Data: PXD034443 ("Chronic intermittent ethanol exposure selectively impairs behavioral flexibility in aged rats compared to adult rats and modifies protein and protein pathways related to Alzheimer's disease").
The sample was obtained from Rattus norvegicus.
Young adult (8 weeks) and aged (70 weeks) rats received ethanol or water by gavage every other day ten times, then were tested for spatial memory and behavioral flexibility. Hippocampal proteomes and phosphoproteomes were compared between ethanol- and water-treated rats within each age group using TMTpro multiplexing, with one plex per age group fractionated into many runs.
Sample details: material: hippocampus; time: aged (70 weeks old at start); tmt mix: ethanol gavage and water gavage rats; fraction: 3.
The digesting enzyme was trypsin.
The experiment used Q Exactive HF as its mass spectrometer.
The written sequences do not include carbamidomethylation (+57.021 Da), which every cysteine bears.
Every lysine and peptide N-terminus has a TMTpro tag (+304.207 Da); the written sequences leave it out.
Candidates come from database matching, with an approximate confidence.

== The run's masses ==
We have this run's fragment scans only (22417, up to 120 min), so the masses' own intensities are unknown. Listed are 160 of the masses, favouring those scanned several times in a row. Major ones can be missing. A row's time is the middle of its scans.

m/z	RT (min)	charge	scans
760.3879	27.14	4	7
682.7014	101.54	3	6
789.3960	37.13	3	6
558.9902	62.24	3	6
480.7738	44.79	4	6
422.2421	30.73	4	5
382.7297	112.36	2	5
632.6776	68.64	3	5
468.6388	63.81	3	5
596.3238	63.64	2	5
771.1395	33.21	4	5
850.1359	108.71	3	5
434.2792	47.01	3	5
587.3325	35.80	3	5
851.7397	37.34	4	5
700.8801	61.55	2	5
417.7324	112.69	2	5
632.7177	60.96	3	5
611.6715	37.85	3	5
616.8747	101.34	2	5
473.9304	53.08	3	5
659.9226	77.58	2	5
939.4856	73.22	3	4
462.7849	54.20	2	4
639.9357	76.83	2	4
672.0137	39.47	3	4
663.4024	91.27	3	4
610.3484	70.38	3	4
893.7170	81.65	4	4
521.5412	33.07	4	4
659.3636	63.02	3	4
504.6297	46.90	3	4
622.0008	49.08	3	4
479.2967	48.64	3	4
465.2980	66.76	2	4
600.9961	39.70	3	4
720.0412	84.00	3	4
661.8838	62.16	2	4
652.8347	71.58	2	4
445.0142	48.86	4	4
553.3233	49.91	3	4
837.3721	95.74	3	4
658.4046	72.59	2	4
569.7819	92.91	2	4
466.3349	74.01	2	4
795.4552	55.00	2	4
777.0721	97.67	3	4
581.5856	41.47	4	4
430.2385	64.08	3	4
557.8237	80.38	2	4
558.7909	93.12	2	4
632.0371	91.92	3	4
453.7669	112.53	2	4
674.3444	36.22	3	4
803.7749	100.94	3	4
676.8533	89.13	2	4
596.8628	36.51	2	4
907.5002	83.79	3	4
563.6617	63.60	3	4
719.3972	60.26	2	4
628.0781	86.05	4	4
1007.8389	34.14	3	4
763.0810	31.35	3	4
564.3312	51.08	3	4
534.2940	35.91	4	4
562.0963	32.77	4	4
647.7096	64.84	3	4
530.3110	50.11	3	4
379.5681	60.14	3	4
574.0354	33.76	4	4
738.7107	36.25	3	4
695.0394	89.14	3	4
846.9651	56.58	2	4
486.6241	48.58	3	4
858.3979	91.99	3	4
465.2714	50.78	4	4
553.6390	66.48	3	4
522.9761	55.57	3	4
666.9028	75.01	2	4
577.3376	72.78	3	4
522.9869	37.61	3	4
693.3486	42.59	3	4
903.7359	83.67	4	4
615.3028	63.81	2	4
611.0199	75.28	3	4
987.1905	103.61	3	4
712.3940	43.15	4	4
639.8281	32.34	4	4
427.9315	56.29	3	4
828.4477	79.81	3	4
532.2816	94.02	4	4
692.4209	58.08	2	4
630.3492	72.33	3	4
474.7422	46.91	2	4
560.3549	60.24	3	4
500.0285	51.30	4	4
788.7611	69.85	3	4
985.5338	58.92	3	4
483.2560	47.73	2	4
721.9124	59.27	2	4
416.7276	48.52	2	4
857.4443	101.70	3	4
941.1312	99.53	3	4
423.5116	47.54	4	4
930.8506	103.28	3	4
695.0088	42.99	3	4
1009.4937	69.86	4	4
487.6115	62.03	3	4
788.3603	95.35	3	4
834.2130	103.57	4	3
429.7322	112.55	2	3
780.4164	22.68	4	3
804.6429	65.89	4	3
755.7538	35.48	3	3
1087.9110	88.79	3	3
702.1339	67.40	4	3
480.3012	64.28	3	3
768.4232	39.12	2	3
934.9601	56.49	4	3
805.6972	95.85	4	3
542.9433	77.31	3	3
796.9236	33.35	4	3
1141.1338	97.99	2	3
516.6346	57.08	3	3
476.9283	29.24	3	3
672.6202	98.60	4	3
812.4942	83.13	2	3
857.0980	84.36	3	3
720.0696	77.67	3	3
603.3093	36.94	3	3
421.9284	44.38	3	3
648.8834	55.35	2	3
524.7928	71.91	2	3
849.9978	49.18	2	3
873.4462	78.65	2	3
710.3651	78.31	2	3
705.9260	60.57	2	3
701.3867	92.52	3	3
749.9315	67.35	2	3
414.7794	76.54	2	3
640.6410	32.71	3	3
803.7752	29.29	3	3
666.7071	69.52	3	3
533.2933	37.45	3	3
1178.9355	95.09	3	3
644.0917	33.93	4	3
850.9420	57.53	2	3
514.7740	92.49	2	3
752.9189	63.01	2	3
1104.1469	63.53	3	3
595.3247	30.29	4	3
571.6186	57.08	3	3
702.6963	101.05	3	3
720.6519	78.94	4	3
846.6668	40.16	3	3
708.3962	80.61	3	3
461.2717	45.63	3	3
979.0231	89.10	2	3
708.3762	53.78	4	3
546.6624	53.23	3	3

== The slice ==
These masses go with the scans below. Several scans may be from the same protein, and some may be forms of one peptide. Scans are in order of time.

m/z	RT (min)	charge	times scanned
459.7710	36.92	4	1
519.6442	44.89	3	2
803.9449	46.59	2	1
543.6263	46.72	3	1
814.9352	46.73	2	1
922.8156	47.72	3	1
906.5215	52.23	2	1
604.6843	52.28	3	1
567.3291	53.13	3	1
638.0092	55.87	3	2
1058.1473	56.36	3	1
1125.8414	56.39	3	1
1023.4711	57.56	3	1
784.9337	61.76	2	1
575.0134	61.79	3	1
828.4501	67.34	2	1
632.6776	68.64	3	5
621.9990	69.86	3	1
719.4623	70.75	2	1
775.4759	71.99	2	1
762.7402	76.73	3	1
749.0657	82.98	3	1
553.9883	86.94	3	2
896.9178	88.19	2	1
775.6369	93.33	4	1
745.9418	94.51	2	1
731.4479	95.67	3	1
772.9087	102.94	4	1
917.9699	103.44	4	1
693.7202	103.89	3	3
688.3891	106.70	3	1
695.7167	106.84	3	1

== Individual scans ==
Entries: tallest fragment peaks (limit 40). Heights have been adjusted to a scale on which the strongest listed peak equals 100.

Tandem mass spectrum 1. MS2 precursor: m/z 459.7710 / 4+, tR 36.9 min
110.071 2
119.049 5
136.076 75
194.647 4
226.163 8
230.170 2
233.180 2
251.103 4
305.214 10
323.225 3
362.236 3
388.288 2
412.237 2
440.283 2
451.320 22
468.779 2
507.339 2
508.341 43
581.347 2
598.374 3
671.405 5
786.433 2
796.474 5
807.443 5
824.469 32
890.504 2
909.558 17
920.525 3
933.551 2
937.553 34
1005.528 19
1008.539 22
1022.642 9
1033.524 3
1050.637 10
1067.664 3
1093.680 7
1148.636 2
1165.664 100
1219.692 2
Annotated peaks: 451.320 y1; 226.163 y1++; 508.341 y2; 671.405 y3; 786.433 y4; 598.374 b2; 824.469 b4; 937.553 b5; 1050.637 b6; 1165.664 b7; 581.347 b2-NH3; 807.443 b4-NH3; 920.525 b5-NH3; 1148.636 b7-NH3; 796.474 a4; 909.558 a5; 1022.642 a6; 110.071 imm. H; 136.076 imm. Y; 305.214 whole tag
Suggested sequence: HRPELIDYGK
Match probability: 99%
From: Alpha-actinin-1 (Actn1, Q9Z1P2)

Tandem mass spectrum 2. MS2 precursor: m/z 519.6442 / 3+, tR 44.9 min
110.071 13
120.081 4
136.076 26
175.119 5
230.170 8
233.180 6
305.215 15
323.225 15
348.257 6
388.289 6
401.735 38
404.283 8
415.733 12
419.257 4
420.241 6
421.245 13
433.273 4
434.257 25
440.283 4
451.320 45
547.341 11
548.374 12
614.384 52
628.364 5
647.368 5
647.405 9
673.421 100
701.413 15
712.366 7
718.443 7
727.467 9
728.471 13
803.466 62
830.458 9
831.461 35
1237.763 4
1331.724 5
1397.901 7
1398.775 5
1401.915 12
Annotated peaks: 451.320 y1; 614.384 y2; 727.467 y3; 701.413 b4; 830.458 b5; 420.241 y4-NH3++; 673.421 a4; 136.076 imm. Y; 305.215 whole tag
Suggested sequence: IPDAEIYK
Match probability: 99%
From: Synaptojanin-2 (Synj2, O55207)

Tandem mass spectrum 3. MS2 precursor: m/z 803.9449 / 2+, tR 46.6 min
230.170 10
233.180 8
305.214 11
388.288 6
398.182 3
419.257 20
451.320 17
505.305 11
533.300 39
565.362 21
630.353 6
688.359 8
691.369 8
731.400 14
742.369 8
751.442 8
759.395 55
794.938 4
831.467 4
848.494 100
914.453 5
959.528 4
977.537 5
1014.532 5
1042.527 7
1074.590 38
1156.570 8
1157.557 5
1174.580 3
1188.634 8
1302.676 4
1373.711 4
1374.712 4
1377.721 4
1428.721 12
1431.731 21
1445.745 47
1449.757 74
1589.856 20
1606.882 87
Annotated peaks: 451.320 y1; 565.362 y2; 751.442 y3; 848.494 y4; 977.537 y5; 1074.590 y6; 1188.634 y7; 419.257 b1; 533.300 b2; 630.353 b3; 759.395 b4; 1042.527 b6; 1156.570 b7; 831.467 y4-NH3; 959.528 y5-H2O; 742.369 b4-NH3; 505.305 a2; 731.400 a4; 1014.532 a6; 794.938 prec-H2O++; 1606.882 prec; 398.182 int PWN; 305.214 whole tag
Suggested sequence: NNPEPWNK
Match probability: 99%
From: Cytochrome c oxidase subunit NDUFA4 (Ndufa4, A6IDY9)

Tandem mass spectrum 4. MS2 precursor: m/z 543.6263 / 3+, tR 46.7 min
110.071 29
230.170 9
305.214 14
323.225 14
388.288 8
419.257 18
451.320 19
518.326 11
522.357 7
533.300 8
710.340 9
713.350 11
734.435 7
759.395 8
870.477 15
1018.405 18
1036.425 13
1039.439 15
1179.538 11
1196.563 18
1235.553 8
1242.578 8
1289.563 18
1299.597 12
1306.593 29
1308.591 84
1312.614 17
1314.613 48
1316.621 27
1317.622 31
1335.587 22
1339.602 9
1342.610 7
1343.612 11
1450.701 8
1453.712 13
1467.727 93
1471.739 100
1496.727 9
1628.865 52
Annotated peaks: none made
Suggested sequence: unidentified

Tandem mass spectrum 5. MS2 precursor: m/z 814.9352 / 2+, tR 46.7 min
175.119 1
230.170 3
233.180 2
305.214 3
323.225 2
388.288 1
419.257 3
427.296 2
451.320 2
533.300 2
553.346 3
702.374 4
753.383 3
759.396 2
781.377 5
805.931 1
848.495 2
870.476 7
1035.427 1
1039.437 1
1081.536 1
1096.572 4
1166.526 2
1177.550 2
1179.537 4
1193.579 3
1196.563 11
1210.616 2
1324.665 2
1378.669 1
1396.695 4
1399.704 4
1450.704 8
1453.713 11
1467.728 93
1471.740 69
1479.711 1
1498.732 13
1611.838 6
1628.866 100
Annotated peaks: 451.320 y1; 848.495 y4; 1096.572 y6; 1210.616 y7; 419.257 b1; 533.300 b2; 781.377 b4; 1193.579 y7-NH3; 753.383 a4; 805.931 prec-H2O++; 1628.866 prec; 305.214 whole tag
Suggested sequence: NNPEPWNK, carrying a sodium ion in place of a proton (+21.982 Da) at an undetermined site
Match probability: 40%
Alternative assignments: other (confidence 60%)
From: Cytochrome c oxidase subunit NDUFA4 (Ndufa4, A6IDY9), if the peptide is right

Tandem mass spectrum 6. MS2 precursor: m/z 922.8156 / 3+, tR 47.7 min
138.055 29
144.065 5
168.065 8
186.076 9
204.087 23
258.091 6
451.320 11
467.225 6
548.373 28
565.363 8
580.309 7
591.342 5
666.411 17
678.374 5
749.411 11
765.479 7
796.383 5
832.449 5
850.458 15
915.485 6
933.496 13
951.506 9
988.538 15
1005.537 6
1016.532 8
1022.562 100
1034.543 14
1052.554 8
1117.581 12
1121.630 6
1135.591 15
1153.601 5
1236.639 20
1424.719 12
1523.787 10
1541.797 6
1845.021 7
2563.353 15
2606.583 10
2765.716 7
Annotated peaks: 451.320 y1; 565.363 y2; 666.411 y3; 765.479 y4; 1022.562 y6; 1121.630 y7; 591.342 b4; 678.374 b5; 749.411 b6; 850.458 b7; 951.506 b8; 1052.554 b9; 1153.601 b10; 1541.797 b14; 1005.537 y6-NH3; 832.449 b7-H2O; 933.496 b8-H2O; 1034.543 b9-H2O; 1135.591 b10-H2O; 1236.639 b11-H2O; 1424.719 b13-H2O; 1523.787 b14-H2O; 138.055 HexNAc fragment oxonium; 144.065 HexNAc fragment oxonium; 168.065 HexNAc-2H2O oxonium; 186.076 HexNAc-H2O oxonium; 204.087 HexNAc oxonium; 2563.353 Y0; 258.091 int PC
Suggested sequence: GTGASATTTTTSTVPCVTNK, carrying O-linked sugar of composition HexNAc1 (+203.079 Da) at an undetermined site
Match probability: 90%
From: Poly(rC) binding protein 2 (Pcbp2, A0A8I6AP00)

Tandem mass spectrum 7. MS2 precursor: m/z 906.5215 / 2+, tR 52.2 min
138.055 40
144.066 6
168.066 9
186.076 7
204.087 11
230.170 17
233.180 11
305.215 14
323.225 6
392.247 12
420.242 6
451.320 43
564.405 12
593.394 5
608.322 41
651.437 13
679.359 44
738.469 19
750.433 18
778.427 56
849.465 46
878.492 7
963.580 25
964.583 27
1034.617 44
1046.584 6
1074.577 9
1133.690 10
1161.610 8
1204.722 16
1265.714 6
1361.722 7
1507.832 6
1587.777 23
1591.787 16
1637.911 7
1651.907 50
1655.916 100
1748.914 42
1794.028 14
Annotated peaks: 451.320 y1; 564.405 y2; 651.437 y3; 738.469 y4; 963.580 y7; 1034.617 y8; 1133.690 y9; 1204.722 y10; 392.247 b1; 608.322 b3; 679.359 b4; 778.427 b5; 849.465 b6; 1074.577 b9; 1161.610 b10; 1361.722 b12; 750.433 a5; 1046.584 a9; 305.215 whole tag; 964.583 y7 iso1
Suggested sequence: STDAVAGPASSLK
Match probability: 99%
From: Collagen alpha-3(VI) chain (Col6a3, A0A8I6AHL9)

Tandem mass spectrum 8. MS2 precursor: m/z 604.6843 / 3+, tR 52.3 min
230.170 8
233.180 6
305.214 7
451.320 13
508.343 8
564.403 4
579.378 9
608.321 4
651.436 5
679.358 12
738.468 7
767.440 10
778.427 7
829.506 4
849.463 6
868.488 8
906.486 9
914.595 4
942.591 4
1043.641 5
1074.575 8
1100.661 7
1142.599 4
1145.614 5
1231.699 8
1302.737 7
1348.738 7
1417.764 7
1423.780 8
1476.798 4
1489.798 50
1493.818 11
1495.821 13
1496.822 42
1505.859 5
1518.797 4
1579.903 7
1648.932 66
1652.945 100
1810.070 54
Same neutral mass as scan 7, in a different charge state and at about the same time. Shared peaks include scan 7's b4, b5, b6, b9, y1, y2, y3 and y4.
Annotated peaks: 451.320 y1; 564.403 y2; 651.436 y3; 738.468 y4; 608.321 b3; 679.358 b4; 778.427 b5; 849.463 b6; 906.486 b7; 1074.575 b9; 305.214 whole tag
Suggested sequence: STDAVAGPASSLK
Match probability: 90%
From: Collagen alpha-3(VI) chain (Col6a3, A0A8I6AHL9)

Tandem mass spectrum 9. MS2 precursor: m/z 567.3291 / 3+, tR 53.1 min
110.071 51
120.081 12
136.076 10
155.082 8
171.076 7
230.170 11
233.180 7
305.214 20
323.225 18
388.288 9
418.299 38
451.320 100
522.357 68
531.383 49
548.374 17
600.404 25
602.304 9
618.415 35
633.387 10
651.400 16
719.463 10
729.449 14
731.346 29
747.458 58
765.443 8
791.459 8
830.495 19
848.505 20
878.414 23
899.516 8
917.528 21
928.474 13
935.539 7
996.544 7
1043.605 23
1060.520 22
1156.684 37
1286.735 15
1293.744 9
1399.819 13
Annotated peaks: 451.320 y1; 522.357 y2; 651.400 y3; 765.443 y4; 418.299 b1; 531.383 b2; 618.415 b3; 747.458 b4; 848.505 b5; 935.539 b6; 633.387 y3-H2O; 600.404 b3-H2O; 729.449 b4-H2O; 830.495 b5-H2O; 917.528 b6-H2O; 719.463 a4; 305.214 whole tag
Suggested sequence: LLSETSNEAK
Match probability: 99%
From: Tetraspanin (Tspan8, O55158)

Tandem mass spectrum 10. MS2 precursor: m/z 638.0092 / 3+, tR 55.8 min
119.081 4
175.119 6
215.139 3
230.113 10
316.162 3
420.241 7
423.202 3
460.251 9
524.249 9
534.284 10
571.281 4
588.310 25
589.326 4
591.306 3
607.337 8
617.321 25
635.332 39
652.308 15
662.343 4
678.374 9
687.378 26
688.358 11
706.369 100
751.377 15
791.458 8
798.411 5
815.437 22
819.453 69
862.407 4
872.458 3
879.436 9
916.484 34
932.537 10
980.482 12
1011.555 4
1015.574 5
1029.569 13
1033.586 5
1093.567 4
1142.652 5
Annotated peaks: 175.119 y1; 423.202 y3; 524.249 y4; 652.308 y5; 751.377 y6; 879.436 y7; 980.482 y8; 1093.567 y9; 460.251 y12+++; 420.241 b1; 534.284 b2; 635.332 b3; 706.369 b4; 819.453 b5; 932.537 b6; 1033.586 b7; 588.310 y5-CH4SO; 687.378 y6-CH4SO; 815.437 y7-CH4SO; 862.407 y7-NH3; 916.484 y8-CH4SO; 1029.569 y9-CH4SO; 1142.652 y10-CH4SO; 617.321 b3-H2O; 688.358 b4-H2O; 1015.574 b7-H2O; 607.337 a3; 678.374 a4; 791.458 a5; 215.139 int LT; 230.113 int TQ
Suggested sequence: DNTALLTQVQTTM(+15.99)R
Match probability: 99%
From: Dynactin subunit 2 (Dctn2, Q6AYH5)

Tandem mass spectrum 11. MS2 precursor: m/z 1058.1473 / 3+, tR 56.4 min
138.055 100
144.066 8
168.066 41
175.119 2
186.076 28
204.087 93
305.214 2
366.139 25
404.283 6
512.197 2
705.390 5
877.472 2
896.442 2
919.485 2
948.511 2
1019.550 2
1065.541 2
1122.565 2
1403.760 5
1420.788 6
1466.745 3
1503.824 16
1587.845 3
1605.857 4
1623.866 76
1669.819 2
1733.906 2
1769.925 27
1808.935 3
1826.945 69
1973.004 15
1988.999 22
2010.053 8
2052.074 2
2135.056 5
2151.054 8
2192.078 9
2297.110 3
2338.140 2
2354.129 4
Annotated peaks: 175.119 y1; 404.283 b1; 705.390 b3; 877.472 b5; 948.511 b6; 1019.550 b7; 138.055 HexNAc fragment oxonium; 144.066 HexNAc fragment oxonium; 168.066 HexNAc-2H2O oxonium; 186.076 HexNAc-H2O oxonium; 204.087 HexNAc oxonium; 366.139 HexHexNAc oxonium; 1420.788 Y0; 1623.866 Y1; 1826.945 Y2; 1988.999 Y3; 2151.054 Y4; 305.214 whole tag
Suggested sequence: VWDTAAALNR plus an N-glycan near 1752 Da; its composition is open
Match probability: 90%
From: Protein tweety homolog (Ttyh3, A0A0G2K0W3)

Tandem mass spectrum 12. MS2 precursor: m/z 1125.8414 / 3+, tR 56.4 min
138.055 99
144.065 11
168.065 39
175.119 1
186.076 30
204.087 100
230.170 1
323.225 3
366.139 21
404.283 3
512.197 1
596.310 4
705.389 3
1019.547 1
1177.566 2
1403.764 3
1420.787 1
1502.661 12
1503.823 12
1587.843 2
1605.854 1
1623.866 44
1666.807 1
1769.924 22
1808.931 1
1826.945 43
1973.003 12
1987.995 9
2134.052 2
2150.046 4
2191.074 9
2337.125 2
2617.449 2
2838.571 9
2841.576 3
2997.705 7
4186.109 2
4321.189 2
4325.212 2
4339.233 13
Annotated peaks: 175.119 y1; 404.283 b1; 705.389 b3; 1019.547 b7; 138.055 HexNAc fragment oxonium; 144.065 HexNAc fragment oxonium; 168.065 HexNAc-2H2O oxonium; 186.076 HexNAc-H2O oxonium; 204.087 HexNAc oxonium; 366.139 HexHexNAc oxonium; 1420.787 Y0; 1623.866 Y1; 1826.945 Y2
Suggested sequence: VWDTAAALNR carrying about 1955 Da of N-glycan of unsettled composition
Match probability: 90%
From: Protein tweety homolog (Ttyh3, A0A0G2K0W3)

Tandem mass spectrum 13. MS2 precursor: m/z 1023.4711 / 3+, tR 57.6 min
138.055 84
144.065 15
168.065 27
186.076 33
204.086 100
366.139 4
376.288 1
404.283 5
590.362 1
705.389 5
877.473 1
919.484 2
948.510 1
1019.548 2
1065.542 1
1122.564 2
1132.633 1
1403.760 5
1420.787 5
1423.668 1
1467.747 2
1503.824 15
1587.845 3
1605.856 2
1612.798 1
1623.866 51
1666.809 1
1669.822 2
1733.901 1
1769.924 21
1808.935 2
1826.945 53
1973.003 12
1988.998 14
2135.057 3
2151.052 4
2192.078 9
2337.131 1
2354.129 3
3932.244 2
Annotated peaks: 404.283 b1; 590.362 b2; 705.389 b3; 877.473 b5; 948.510 b6; 1019.548 b7; 1132.633 b8; 376.288 a1; 138.055 HexNAc fragment oxonium; 144.065 HexNAc fragment oxonium; 168.065 HexNAc-2H2O oxonium; 186.076 HexNAc-H2O oxonium; 204.086 HexNAc oxonium; 366.139 HexHexNAc oxonium; 1420.787 Y0; 1623.866 Y1; 1769.924 Y1+Fuc; 1826.945 Y2; 1973.003 Y2+Fuc; 1988.998 Y3; 2151.052 Y4
Suggested sequence: VWDTAAALN(+1647.61)R
Match probability: 90%
From: Protein tweety homolog (Ttyh3, A0A0G2K0W3)

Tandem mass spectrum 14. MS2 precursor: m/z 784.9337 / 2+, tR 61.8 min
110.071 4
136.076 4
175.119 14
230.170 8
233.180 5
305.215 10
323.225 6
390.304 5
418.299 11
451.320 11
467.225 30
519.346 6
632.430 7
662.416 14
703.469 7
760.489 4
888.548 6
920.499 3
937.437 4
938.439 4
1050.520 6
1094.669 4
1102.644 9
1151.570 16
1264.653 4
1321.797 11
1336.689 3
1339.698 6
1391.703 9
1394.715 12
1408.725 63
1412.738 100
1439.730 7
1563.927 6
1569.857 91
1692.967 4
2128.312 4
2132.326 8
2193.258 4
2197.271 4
Annotated peaks: 175.119 y1; 467.225 y3; 937.437 y8; 1050.520 y9; 1151.570 y10; 418.299 b1; 519.346 b2; 632.430 b3; 703.469 b4; 760.489 b5; 888.548 b6; 1102.644 b8; 390.304 a1; 136.076 imm. Y; 305.215 whole tag
Suggested sequence: LTLAGQVDYER
Match probability: 99%
From: Protocadherin-8 (Pcdh8, D3ZE55)

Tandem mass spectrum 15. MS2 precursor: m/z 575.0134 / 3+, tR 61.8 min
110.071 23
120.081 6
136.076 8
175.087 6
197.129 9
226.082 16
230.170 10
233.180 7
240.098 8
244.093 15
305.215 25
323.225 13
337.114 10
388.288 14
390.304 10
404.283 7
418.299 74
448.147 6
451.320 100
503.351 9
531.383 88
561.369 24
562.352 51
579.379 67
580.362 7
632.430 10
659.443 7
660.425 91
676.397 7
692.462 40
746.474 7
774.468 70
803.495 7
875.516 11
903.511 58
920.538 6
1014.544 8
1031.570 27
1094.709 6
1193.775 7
Annotated peaks: 451.320 y1; 579.379 y2; 692.462 y3; 418.299 b1; 531.383 b2; 660.425 b3; 774.468 b4; 903.511 b5; 1031.570 b6; 561.369 y2-H2O; 562.352 y2-NH3; 803.495 y4-NH3; 1014.544 b6-NH3; 390.304 a1; 632.430 a3; 746.474 a4; 875.516 a5; 226.082 int EN-H2O; 244.093 int EN; 305.215 whole tag
Suggested sequence: LLENEQLQK
Match probability: 99%
From: GRIP and coiled-coil domain-containing protein 2 (Gcc2, D3ZZL9)

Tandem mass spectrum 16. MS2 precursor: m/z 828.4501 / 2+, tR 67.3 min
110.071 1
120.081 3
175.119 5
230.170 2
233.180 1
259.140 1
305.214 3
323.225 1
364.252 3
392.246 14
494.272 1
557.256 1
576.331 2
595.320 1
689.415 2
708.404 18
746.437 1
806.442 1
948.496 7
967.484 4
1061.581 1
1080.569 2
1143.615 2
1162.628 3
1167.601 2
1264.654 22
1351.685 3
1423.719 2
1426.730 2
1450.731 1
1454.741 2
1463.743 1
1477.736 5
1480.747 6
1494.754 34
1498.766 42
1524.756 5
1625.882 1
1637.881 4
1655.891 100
Annotated peaks: 175.119 y1; 494.272 y4; 595.320 y5; 708.404 y6; 967.484 y9; 1080.569 y10; 1167.601 y11; 1264.654 y12; 392.246 b1; 576.331 b3; 689.415 b4; 746.437 b5; 948.496 b7; 1061.581 b8; 1162.628 b9; 259.140 y2-NH3; 364.252 a1; 1655.891 prec; 557.256 int PSLGSD; 120.081 imm. F; 305.214 whole tag
Suggested sequence: SPSLGSDLTFATR
Match probability: 99%
From: Beta-2-syntrophin (Sntb2, D3ZMX6)

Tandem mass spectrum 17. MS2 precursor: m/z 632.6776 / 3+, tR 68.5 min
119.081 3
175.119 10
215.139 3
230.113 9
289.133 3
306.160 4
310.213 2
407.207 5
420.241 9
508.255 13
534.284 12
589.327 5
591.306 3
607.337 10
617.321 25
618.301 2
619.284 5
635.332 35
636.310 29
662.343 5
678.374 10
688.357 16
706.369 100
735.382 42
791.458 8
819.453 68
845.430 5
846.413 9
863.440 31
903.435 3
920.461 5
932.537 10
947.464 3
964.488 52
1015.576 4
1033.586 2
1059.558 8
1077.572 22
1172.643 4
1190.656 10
Relative to scan 10, this peptide measures about 15.99 Da lighter. Shared peaks include scan 10's b1, b2, b3, b4, b5, b6, b7 and y1. Shifted by that mass: that scan's y3 to 407.207, y4 to 508.255, y5 to 636.310, y6 to 735.382, y7 to 863.440.
Annotated peaks: 175.119 y1; 306.160 y2; 407.207 y3; 508.255 y4; 636.310 y5; 735.382 y6; 863.440 y7; 964.488 y8; 1077.572 y9; 1190.656 y10; 420.241 b1; 534.284 b2; 635.332 b3; 706.369 b4; 819.453 b5; 932.537 b6; 1033.586 b7; 289.133 y2-NH3; 619.284 y5-NH3; 845.430 y7-H2O; 846.413 y7-NH3; 947.464 y8-NH3; 1059.558 y9-H2O; 1172.643 y10-H2O; 617.321 b3-H2O; 618.301 b3-NH3; 688.357 b4-H2O; 1015.576 b7-H2O; 607.337 a3; 678.374 a4; 791.458 a5; 215.139 int LT; 230.113 int TQ
Suggested sequence: DNTALLTQVQTTMR
Match probability: 99%
From: Dynactin subunit 2 (Dctn2, Q6AYH5)

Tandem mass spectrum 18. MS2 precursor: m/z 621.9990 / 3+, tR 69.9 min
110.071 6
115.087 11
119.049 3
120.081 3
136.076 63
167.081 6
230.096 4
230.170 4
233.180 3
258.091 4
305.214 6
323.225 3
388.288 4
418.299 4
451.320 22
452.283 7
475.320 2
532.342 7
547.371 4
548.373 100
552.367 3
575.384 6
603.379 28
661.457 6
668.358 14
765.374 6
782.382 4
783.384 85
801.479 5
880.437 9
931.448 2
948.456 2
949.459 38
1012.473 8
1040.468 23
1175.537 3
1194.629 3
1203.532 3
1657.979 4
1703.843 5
Annotated peaks: 451.320 y1; 548.373 y2; 661.457 y3; 452.283 b1; 668.358 b3; 783.384 b4; 880.437 b5; 1040.468 b6; 1203.532 b7; 765.374 b4-H2O; 1012.473 a6; 1175.537 a7; 230.096 int PC-CO; 258.091 int PC; 120.081 imm. F; 136.076 imm. Y; 305.214 whole tag
Suggested sequence: FTDDPCYLPK
Match probability: 99%
From: Catenin alpha 3 (Ctnna3, A0A0G2JX81)

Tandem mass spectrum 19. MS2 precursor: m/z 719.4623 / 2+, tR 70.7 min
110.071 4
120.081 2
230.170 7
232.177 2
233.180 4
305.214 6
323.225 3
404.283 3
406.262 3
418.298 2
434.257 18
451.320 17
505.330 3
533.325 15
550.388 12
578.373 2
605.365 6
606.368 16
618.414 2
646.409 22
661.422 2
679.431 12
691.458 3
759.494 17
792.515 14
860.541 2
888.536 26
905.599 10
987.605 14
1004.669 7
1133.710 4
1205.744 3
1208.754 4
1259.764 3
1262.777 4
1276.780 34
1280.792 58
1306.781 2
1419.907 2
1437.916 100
Annotated peaks: 451.320 y1; 550.388 y2; 679.431 y3; 792.515 y4; 905.599 y5; 1004.669 y6; 434.257 b1; 533.325 b2; 646.409 b3; 759.494 b4; 888.536 b5; 987.605 b6; 661.422 y3-H2O; 406.262 a1; 505.330 a2; 618.414 a3; 860.541 a5; 1437.916 prec; 305.214 whole tag
Suggested sequence: EVLLEVK
Match probability: 90%
From: Beta-2-syntrophin (Sntb2, D3ZMX6)

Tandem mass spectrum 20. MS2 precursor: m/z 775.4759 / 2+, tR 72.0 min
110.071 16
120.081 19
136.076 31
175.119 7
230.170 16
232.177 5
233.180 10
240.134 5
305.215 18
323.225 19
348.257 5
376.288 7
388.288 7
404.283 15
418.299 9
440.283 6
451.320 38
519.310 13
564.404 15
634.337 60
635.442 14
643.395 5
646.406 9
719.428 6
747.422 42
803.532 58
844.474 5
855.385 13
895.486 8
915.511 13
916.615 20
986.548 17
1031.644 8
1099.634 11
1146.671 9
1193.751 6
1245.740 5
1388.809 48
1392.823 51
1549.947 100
Annotated peaks: 451.320 y1; 564.404 y2; 635.442 y3; 803.532 y5; 916.615 y6; 1031.644 y7; 1146.671 y8; 404.283 b1; 519.310 b2; 634.337 b3; 747.422 b4; 844.474 b5; 915.511 b6; 986.548 b7; 1099.634 b8; 376.288 a1; 719.428 a4; 1549.947 prec; 240.134 int PAA; 305.215 whole tag
Suggested sequence: VDDLPAALK
Match probability: 99%
From: Protein GOLM2 (Golm2, D3ZW58)

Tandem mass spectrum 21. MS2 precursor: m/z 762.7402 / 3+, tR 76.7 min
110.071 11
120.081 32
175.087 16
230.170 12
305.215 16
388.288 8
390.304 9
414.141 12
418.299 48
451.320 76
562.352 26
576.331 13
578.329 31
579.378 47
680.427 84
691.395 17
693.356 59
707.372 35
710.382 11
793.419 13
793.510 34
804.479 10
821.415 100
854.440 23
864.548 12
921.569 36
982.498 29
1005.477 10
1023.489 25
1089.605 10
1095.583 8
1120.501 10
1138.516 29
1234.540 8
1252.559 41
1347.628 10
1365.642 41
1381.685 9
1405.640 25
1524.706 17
Annotated peaks: 451.320 y1; 579.378 y2; 680.427 y3; 793.510 y4; 864.548 y5; 921.569 y6; 418.299 b1; 578.329 b2; 693.356 b3; 821.415 b4; 1023.489 b5; 1138.516 b6; 1252.559 b7; 1365.642 b8; 562.352 y2-NH3; 1005.477 b5-H2O; 1120.501 b6-H2O; 1234.540 b7-H2O; 1347.628 b8-H2O; 1405.640 b9-NH3; 390.304 a1; 793.419 a4; 305.215 whole tag
Suggested sequence: ICDQW(+15.99)DNLGALTQK
Match probability: 90%
From: Alpha-actinin-1 (Actn1, Q9Z1P2)

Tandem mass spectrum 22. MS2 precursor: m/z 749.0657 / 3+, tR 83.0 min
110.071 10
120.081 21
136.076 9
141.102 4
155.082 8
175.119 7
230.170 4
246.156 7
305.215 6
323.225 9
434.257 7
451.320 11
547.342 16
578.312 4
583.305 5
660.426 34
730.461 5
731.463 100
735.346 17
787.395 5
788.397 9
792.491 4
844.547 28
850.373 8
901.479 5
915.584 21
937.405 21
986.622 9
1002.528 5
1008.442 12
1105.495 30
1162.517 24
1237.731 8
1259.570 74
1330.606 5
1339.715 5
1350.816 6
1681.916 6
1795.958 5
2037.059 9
Annotated peaks: 175.119 y1; 246.156 y2; 735.346 y6; 850.373 y7; 937.405 y8; 1008.442 y9; 1105.495 y10; 1162.517 y11; 1259.570 y12; 1330.606 y13; 434.257 b1; 547.342 b2; 660.426 b3; 731.463 b4; 844.547 b5; 915.584 b6; 986.622 b7; 155.082 int PG; 305.215 whole tag
Suggested sequence: ELLALAAPGPASDCSLEAR
Match probability: 99%
From: Telomere length regulation protein TEL2 homolog (Telo2, D3ZQ30)

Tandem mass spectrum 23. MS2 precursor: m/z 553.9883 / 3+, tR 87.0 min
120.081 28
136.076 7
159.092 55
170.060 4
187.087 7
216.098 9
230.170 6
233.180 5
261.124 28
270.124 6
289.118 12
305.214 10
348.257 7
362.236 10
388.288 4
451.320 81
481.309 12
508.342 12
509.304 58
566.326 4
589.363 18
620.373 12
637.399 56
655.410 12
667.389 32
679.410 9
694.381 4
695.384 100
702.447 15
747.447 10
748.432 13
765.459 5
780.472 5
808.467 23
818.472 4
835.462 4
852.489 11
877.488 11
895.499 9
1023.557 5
Annotated peaks: 451.320 y1; 637.399 y2; 765.459 y3; 852.489 y4; 362.236 b1; 509.304 b2; 695.384 b3; 808.467 b4; 895.499 b5; 1023.557 b6; 620.373 y2-NH3; 747.447 y3-H2O; 748.432 y3-NH3; 835.462 y4-NH3; 877.488 b5-H2O; 481.309 a2; 667.389 a3; 780.472 a4; 216.098 int SQ; 120.081 imm. F; 159.092 imm. W; 305.214 whole tag
Suggested sequence: GFWLSQWK
Match probability: 99%
From: Enoyl-[acyl-carrier-protein] reductase, mitochondrial (Mecr, Q9Z311)

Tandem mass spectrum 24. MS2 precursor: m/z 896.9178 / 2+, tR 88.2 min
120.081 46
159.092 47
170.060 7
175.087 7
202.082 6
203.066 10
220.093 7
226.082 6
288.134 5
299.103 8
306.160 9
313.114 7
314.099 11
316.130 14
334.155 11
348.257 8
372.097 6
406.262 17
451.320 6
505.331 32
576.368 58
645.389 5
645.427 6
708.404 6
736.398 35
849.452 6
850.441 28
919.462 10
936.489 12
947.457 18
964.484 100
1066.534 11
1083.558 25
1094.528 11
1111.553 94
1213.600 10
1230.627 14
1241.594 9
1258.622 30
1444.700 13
Annotated peaks: 220.093 y2; 406.262 b1; 505.331 b2; 576.368 b3; 736.398 b4; 850.441 b5; 964.484 b6; 1111.553 b7; 1258.622 b8; 1444.700 b9; 202.082 y2-H2O; 203.066 y2-NH3; 947.457 b6-NH3; 1094.528 b7-NH3; 1241.594 b8-NH3; 708.404 a4; 936.489 a6; 1083.558 a7; 1230.627 a8; 288.134 int WE-CO; 306.160 int FW-CO; 316.130 int WE; 334.155 int FW; 120.081 imm. F; 159.092 imm. W
Suggested sequence: TVACNNFFWENS
Match probability: 99%
From: Protein S100-A1 (S100a1, P35467)

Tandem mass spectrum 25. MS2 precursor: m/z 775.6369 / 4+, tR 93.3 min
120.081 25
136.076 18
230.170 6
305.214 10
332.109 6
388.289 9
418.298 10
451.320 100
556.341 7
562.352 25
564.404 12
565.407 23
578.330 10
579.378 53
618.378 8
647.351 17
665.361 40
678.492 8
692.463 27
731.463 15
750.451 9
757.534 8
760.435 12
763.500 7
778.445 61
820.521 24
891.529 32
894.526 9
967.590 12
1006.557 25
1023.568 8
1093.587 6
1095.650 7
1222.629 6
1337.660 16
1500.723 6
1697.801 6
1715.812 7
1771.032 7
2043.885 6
Annotated peaks: 451.320 y1; 579.378 y2; 692.463 y3; 763.500 y4; 820.521 y5; 967.590 y6; 1095.650 y8; 418.298 b1; 578.330 b2; 665.361 b3; 778.445 b4; 891.529 b5; 1006.557 b6; 1093.587 b7; 1222.629 b8; 1337.660 b9; 1500.723 b10; 1715.812 b12; 562.352 y2-NH3; 647.351 b3-H2O; 760.435 b4-H2O; 1697.801 b12-H2O; 2043.885 b15-H2O; 750.451 a4; 332.109 int DSE; 120.081 imm. F; 136.076 imm. Y; 305.214 whole tag
Suggested sequence: LCSLLDSEDYNTCEGAFGALQK
Match probability: 99%
From: a variant or close relative of Transportin 2 (Tnpo2, D3ZER6)

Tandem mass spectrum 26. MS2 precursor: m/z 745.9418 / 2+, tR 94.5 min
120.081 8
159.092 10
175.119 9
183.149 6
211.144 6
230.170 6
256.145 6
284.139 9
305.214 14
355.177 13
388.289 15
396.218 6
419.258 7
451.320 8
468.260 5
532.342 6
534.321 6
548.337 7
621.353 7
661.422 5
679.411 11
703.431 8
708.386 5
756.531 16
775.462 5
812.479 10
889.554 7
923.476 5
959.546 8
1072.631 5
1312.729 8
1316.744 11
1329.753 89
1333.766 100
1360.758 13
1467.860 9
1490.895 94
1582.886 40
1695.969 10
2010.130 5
Annotated peaks: 175.119 y1; 812.479 y7; 959.546 y8; 1072.631 y9; 419.258 b1; 532.342 b2; 679.411 b3; 889.554 b5; 120.081 imm. F; 159.092 imm. W; 305.214 whole tag
Suggested sequence: NIFPIWALGR
Match probability: 90%
From: Lanosterol synthase (Lss, P48450)

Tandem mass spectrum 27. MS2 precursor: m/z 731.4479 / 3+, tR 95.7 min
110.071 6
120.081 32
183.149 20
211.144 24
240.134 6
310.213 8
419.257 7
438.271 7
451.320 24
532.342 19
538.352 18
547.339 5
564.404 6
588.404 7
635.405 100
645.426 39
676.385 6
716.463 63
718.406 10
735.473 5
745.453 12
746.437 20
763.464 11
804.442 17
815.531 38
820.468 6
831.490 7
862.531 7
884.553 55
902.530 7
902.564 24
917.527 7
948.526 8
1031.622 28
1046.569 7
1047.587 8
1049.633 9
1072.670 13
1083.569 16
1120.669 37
Annotated peaks: 451.320 y1; 538.352 y2; 635.405 y3; 763.464 y4; 862.531 y5; 1072.670 y7; 419.257 b1; 532.342 b2; 645.426 b3; 716.463 b4; 815.531 b5; 902.564 b6; 1049.633 b7; 1120.669 b8; 745.453 y4-H2O; 746.437 y4-NH3; 884.553 b6-H2O; 1031.622 b7-H2O; 183.149 int PL-CO; 211.144 int PL; 310.213 int PLV; 438.271 int PLVQ; 120.081 imm. F
Suggested sequence: NILAVSFAPLVQPSK
Match probability: 99%
From: Protein-L-isoaspartate O-methyltransferase domain-containing protein 1 (Pcmtd1, A0A8I5YBY9)

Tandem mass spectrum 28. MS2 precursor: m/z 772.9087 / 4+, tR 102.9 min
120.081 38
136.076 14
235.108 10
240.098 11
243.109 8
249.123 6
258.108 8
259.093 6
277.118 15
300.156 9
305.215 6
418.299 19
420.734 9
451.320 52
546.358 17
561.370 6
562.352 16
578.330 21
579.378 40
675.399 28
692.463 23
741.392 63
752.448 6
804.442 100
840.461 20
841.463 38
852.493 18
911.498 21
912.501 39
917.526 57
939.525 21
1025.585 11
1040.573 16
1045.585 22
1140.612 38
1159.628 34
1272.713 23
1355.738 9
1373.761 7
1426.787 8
Annotated peaks: 451.320 y1; 579.378 y2; 692.463 y3; 852.493 y4; 939.525 y5; 1040.573 y6; 418.299 b1; 546.358 b2; 675.399 b3; 804.442 b4; 917.526 b5; 1045.585 b6; 1159.628 b7; 1272.713 b8; 1373.761 b9; 561.370 y2-H2O; 562.352 y2-NH3; 1355.738 b9-H2O; 1426.787 b10-H2O; 240.098 int QE-H2O; 243.109 int QN; 249.123 int FE-CO; 258.108 int QE; 259.093 int EE; 277.118 int FE; 120.081 imm. F; 305.215 whole tag
Suggested sequence: LQEEIQNITAAFEEQTSCLQK
Match probability: 99%
From: GRIP and coiled-coil domain-containing protein 2 (Gcc2, D3ZZL9)

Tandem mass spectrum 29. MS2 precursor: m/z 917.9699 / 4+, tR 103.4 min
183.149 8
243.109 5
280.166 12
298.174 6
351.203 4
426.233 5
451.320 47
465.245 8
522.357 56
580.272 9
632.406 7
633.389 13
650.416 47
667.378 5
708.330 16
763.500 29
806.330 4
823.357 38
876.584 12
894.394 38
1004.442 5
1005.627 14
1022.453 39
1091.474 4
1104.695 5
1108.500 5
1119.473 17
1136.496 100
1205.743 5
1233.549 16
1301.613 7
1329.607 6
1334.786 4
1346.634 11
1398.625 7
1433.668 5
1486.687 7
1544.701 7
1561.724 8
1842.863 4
Annotated peaks: 451.320 y1; 522.357 y2; 650.416 y3; 763.500 y4; 876.584 y5; 1005.627 y6; 1104.695 y7; 1205.743 y8; 1334.786 y9; 465.245 b1; 580.272 b2; 708.330 b3; 823.357 b4; 894.394 b5; 1022.453 b6; 1136.496 b7; 1233.549 b8; 1346.634 b9; 1433.668 b10; 1561.724 b12; 632.406 y3-H2O; 633.389 y3-NH3; 806.330 b4-NH3; 1004.442 b6-H2O; 1119.473 b7-NH3; 1329.607 b9-NH3; 1486.687 b11-H2O; 1544.701 b12-NH3; 1842.863 b15-NH3; 1108.500 a7; 243.109 int QN; 280.166 int PLS-H2O; 298.174 int PLS; 426.233 int PLSAG
Suggested sequence: CDQDAQNPLSAGLQGACLMETVELLQAK
Match probability: 99%
From: Dynactin subunit 2 (Dctn2, Q6AYH5)

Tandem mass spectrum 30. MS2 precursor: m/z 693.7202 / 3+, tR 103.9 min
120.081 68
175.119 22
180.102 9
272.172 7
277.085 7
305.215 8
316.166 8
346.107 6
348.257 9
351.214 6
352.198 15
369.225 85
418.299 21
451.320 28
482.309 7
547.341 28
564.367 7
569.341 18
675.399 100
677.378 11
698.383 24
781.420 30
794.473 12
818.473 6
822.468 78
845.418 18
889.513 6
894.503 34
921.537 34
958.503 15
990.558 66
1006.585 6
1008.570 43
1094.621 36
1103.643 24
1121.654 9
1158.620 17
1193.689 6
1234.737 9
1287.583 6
Annotated peaks: 175.119 y1; 272.172 y2; 369.225 y3; 482.309 y4; 569.341 y5; 698.383 y6; 845.418 y7; 958.503 y8; 1158.620 y10; 418.299 b1; 547.341 b2; 675.399 b3; 822.468 b4; 921.537 b5; 1008.570 b6; 1121.654 b7; 1234.737 b8; 351.214 y3-H2O; 352.198 y3-NH3; 781.420 y7-CH4SO; 894.503 y8-CH4SO; 1094.621 y10-CH4SO; 1193.689 y11-CH4SO; 990.558 b6-H2O; 1103.643 b7-H2O; 794.473 a4; 277.085 int M(+15.99)E; 120.081 imm. F; 305.215 whole tag
Suggested sequence: LEQFVSILM(+15.99)ESIPPR
Match probability: 99%
From: Purine nucleoside phosphorylase (Pnp, P85973)

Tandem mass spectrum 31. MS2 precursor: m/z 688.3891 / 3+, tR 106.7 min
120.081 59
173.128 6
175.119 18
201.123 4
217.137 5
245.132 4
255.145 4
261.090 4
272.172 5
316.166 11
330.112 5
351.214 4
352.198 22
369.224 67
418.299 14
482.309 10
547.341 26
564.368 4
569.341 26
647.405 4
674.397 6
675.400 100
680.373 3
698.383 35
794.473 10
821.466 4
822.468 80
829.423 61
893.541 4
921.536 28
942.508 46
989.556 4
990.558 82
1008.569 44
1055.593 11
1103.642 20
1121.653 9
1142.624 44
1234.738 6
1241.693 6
Against scan 30, the neutral mass is about 15.99 Da lighter. Recurring here: that scan's b7, b8, y1, y2, y3, y4, y5 and y6. Moved by the same mass: that scan's y7 to 829.423, y8 to 942.508, y10 to 1142.624.
Annotated peaks: 175.119 y1; 272.172 y2; 369.224 y3; 482.309 y4; 569.341 y5; 698.383 y6; 829.423 y7; 942.508 y8; 1055.593 y9; 1142.624 y10; 1241.693 y11; 418.299 b1; 547.341 b2; 675.400 b3; 822.468 b4; 921.536 b5; 1008.569 b6; 1121.653 b7; 1234.738 b8; 255.145 y2-NH3; 351.214 y3-H2O; 352.198 y3-NH3; 680.373 y6-H2O; 990.558 b6-H2O; 1103.642 b7-H2O; 647.405 a3; 794.473 a4; 893.541 a5; 173.128 int SI-CO; 201.123 int SI; 217.137 int LM-CO; 245.132 int LM; 261.090 int ME; 120.081 imm. F
Suggested sequence: LEQFVSILMESIPPR
Match probability: 99%
From: Purine nucleoside phosphorylase (Pnp, P85973)

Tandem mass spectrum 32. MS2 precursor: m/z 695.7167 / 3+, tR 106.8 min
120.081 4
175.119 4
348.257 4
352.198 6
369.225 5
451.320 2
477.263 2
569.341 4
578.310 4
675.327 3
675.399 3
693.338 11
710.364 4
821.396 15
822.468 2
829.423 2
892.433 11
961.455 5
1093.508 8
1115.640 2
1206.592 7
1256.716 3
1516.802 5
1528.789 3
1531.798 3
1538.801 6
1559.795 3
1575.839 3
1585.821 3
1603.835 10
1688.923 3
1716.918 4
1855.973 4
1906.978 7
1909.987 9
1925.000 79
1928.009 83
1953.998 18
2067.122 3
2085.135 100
Annotated peaks: none made
Suggested sequence: not identified

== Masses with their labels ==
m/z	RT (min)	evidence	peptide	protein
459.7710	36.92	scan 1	HRPELIDYGK	Actn1
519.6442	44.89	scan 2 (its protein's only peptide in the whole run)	IPDAEIYK	Synj2 (rests on one peptide)
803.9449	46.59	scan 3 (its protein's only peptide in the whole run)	NNPEPWNK	Ndufa4 (rests on one peptide)
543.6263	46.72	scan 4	unassigned	-
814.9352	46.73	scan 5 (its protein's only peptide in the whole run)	NNPEPWNK plus a sodium ion in place of a proton (+21.982 Da), site not determined (only a guess)	Ndufa4, if the peptide is right (rests on one peptide)
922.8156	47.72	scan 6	GTGASATTTTTSTVPCVTNK plus O-linked sugar of composition HexNAc1 (+203.079 Da), site not determined	Pcbp2
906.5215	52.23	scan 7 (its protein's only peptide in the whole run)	STDAVAGPASSLK	Col6a3 (rests on one peptide)
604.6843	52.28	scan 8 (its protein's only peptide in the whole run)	STDAVAGPASSLK	Col6a3 (rests on one peptide)
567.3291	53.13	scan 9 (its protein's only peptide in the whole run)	LLSETSNEAK	Tspan8 (rests on one peptide)
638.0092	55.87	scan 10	DNTALLTQVQTTM(+15.99)R	Dctn2
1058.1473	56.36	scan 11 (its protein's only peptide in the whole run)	VWDTAAALNR with an N-glycan of about 1752 Da, composition not settled	Ttyh3 (rests on one peptide)
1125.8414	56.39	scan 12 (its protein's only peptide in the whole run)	VWDTAAALNR plus an N-glycan near 1955 Da; its composition is open	Ttyh3 (rests on one peptide)
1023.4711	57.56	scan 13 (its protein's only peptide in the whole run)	VWDTAAALN(+1647.61)R	Ttyh3 (rests on one peptide)
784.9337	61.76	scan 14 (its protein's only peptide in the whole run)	LTLAGQVDYER	Pcdh8 (rests on one peptide)
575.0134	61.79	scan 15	LLENEQLQK	Gcc2
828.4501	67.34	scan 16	SPSLGSDLTFATR	Sntb2
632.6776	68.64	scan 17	DNTALLTQVQTTMR	Dctn2
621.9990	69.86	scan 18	FTDDPCYLPK	Ctnna3
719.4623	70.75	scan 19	EVLLEVK	Sntb2
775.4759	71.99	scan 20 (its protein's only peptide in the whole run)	VDDLPAALK	Golm2 (rests on one peptide)
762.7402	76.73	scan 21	ICDQW(+15.99)DNLGALTQK	Actn1
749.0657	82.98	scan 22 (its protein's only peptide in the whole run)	ELLALAAPGPASDCSLEAR	Telo2 (rests on one peptide)
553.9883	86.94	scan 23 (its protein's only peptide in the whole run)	GFWLSQWK	Mecr (rests on one peptide)
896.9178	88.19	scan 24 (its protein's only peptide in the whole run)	TVACNNFFWENS	S100a1 (rests on one peptide)
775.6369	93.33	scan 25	LCSLLDSEDYNTCEGAFGALQK	a variant or close relative of Tnpo2
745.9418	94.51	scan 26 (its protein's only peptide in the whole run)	NIFPIWALGR	Lss (rests on one peptide)
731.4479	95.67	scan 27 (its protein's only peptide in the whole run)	NILAVSFAPLVQPSK	Pcmtd1 (rests on one peptide)
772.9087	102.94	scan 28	LQEEIQNITAAFEEQTSCLQK	Gcc2
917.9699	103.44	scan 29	CDQDAQNPLSAGLQGACLMETVELLQAK	Dctn2
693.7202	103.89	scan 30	LEQFVSILM(+15.99)ESIPPR	Pnp
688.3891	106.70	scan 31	LEQFVSILMESIPPR	Pnp
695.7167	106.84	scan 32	unassigned	-

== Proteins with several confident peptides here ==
- Scans 1 and 21: 2 peptides of Alpha-actinin-1 (Actn1, Q9Z1P2). These scans cover residues 186-195 and 479-492 of its 892 residues.
- Scans 10, 17 and 29: 2 peptides of Dynactin subunit 2 (Dctn2, Q6AYH5). These scans cover residues 241-268 and 367-380 of its 402 residues.
- Scans 15 and 28: 2 peptides of GRIP and coiled-coil domain-containing protein 2 (Gcc2, D3ZZL9). These scans cover residues 182-202 and 734-742 of its 1679 residues.
- Scans 16 and 19: 2 peptides of Beta-2-syntrophin (Sntb2, D3ZMX6). These scans cover residues 214-220 and 418-430 of its 565 residues.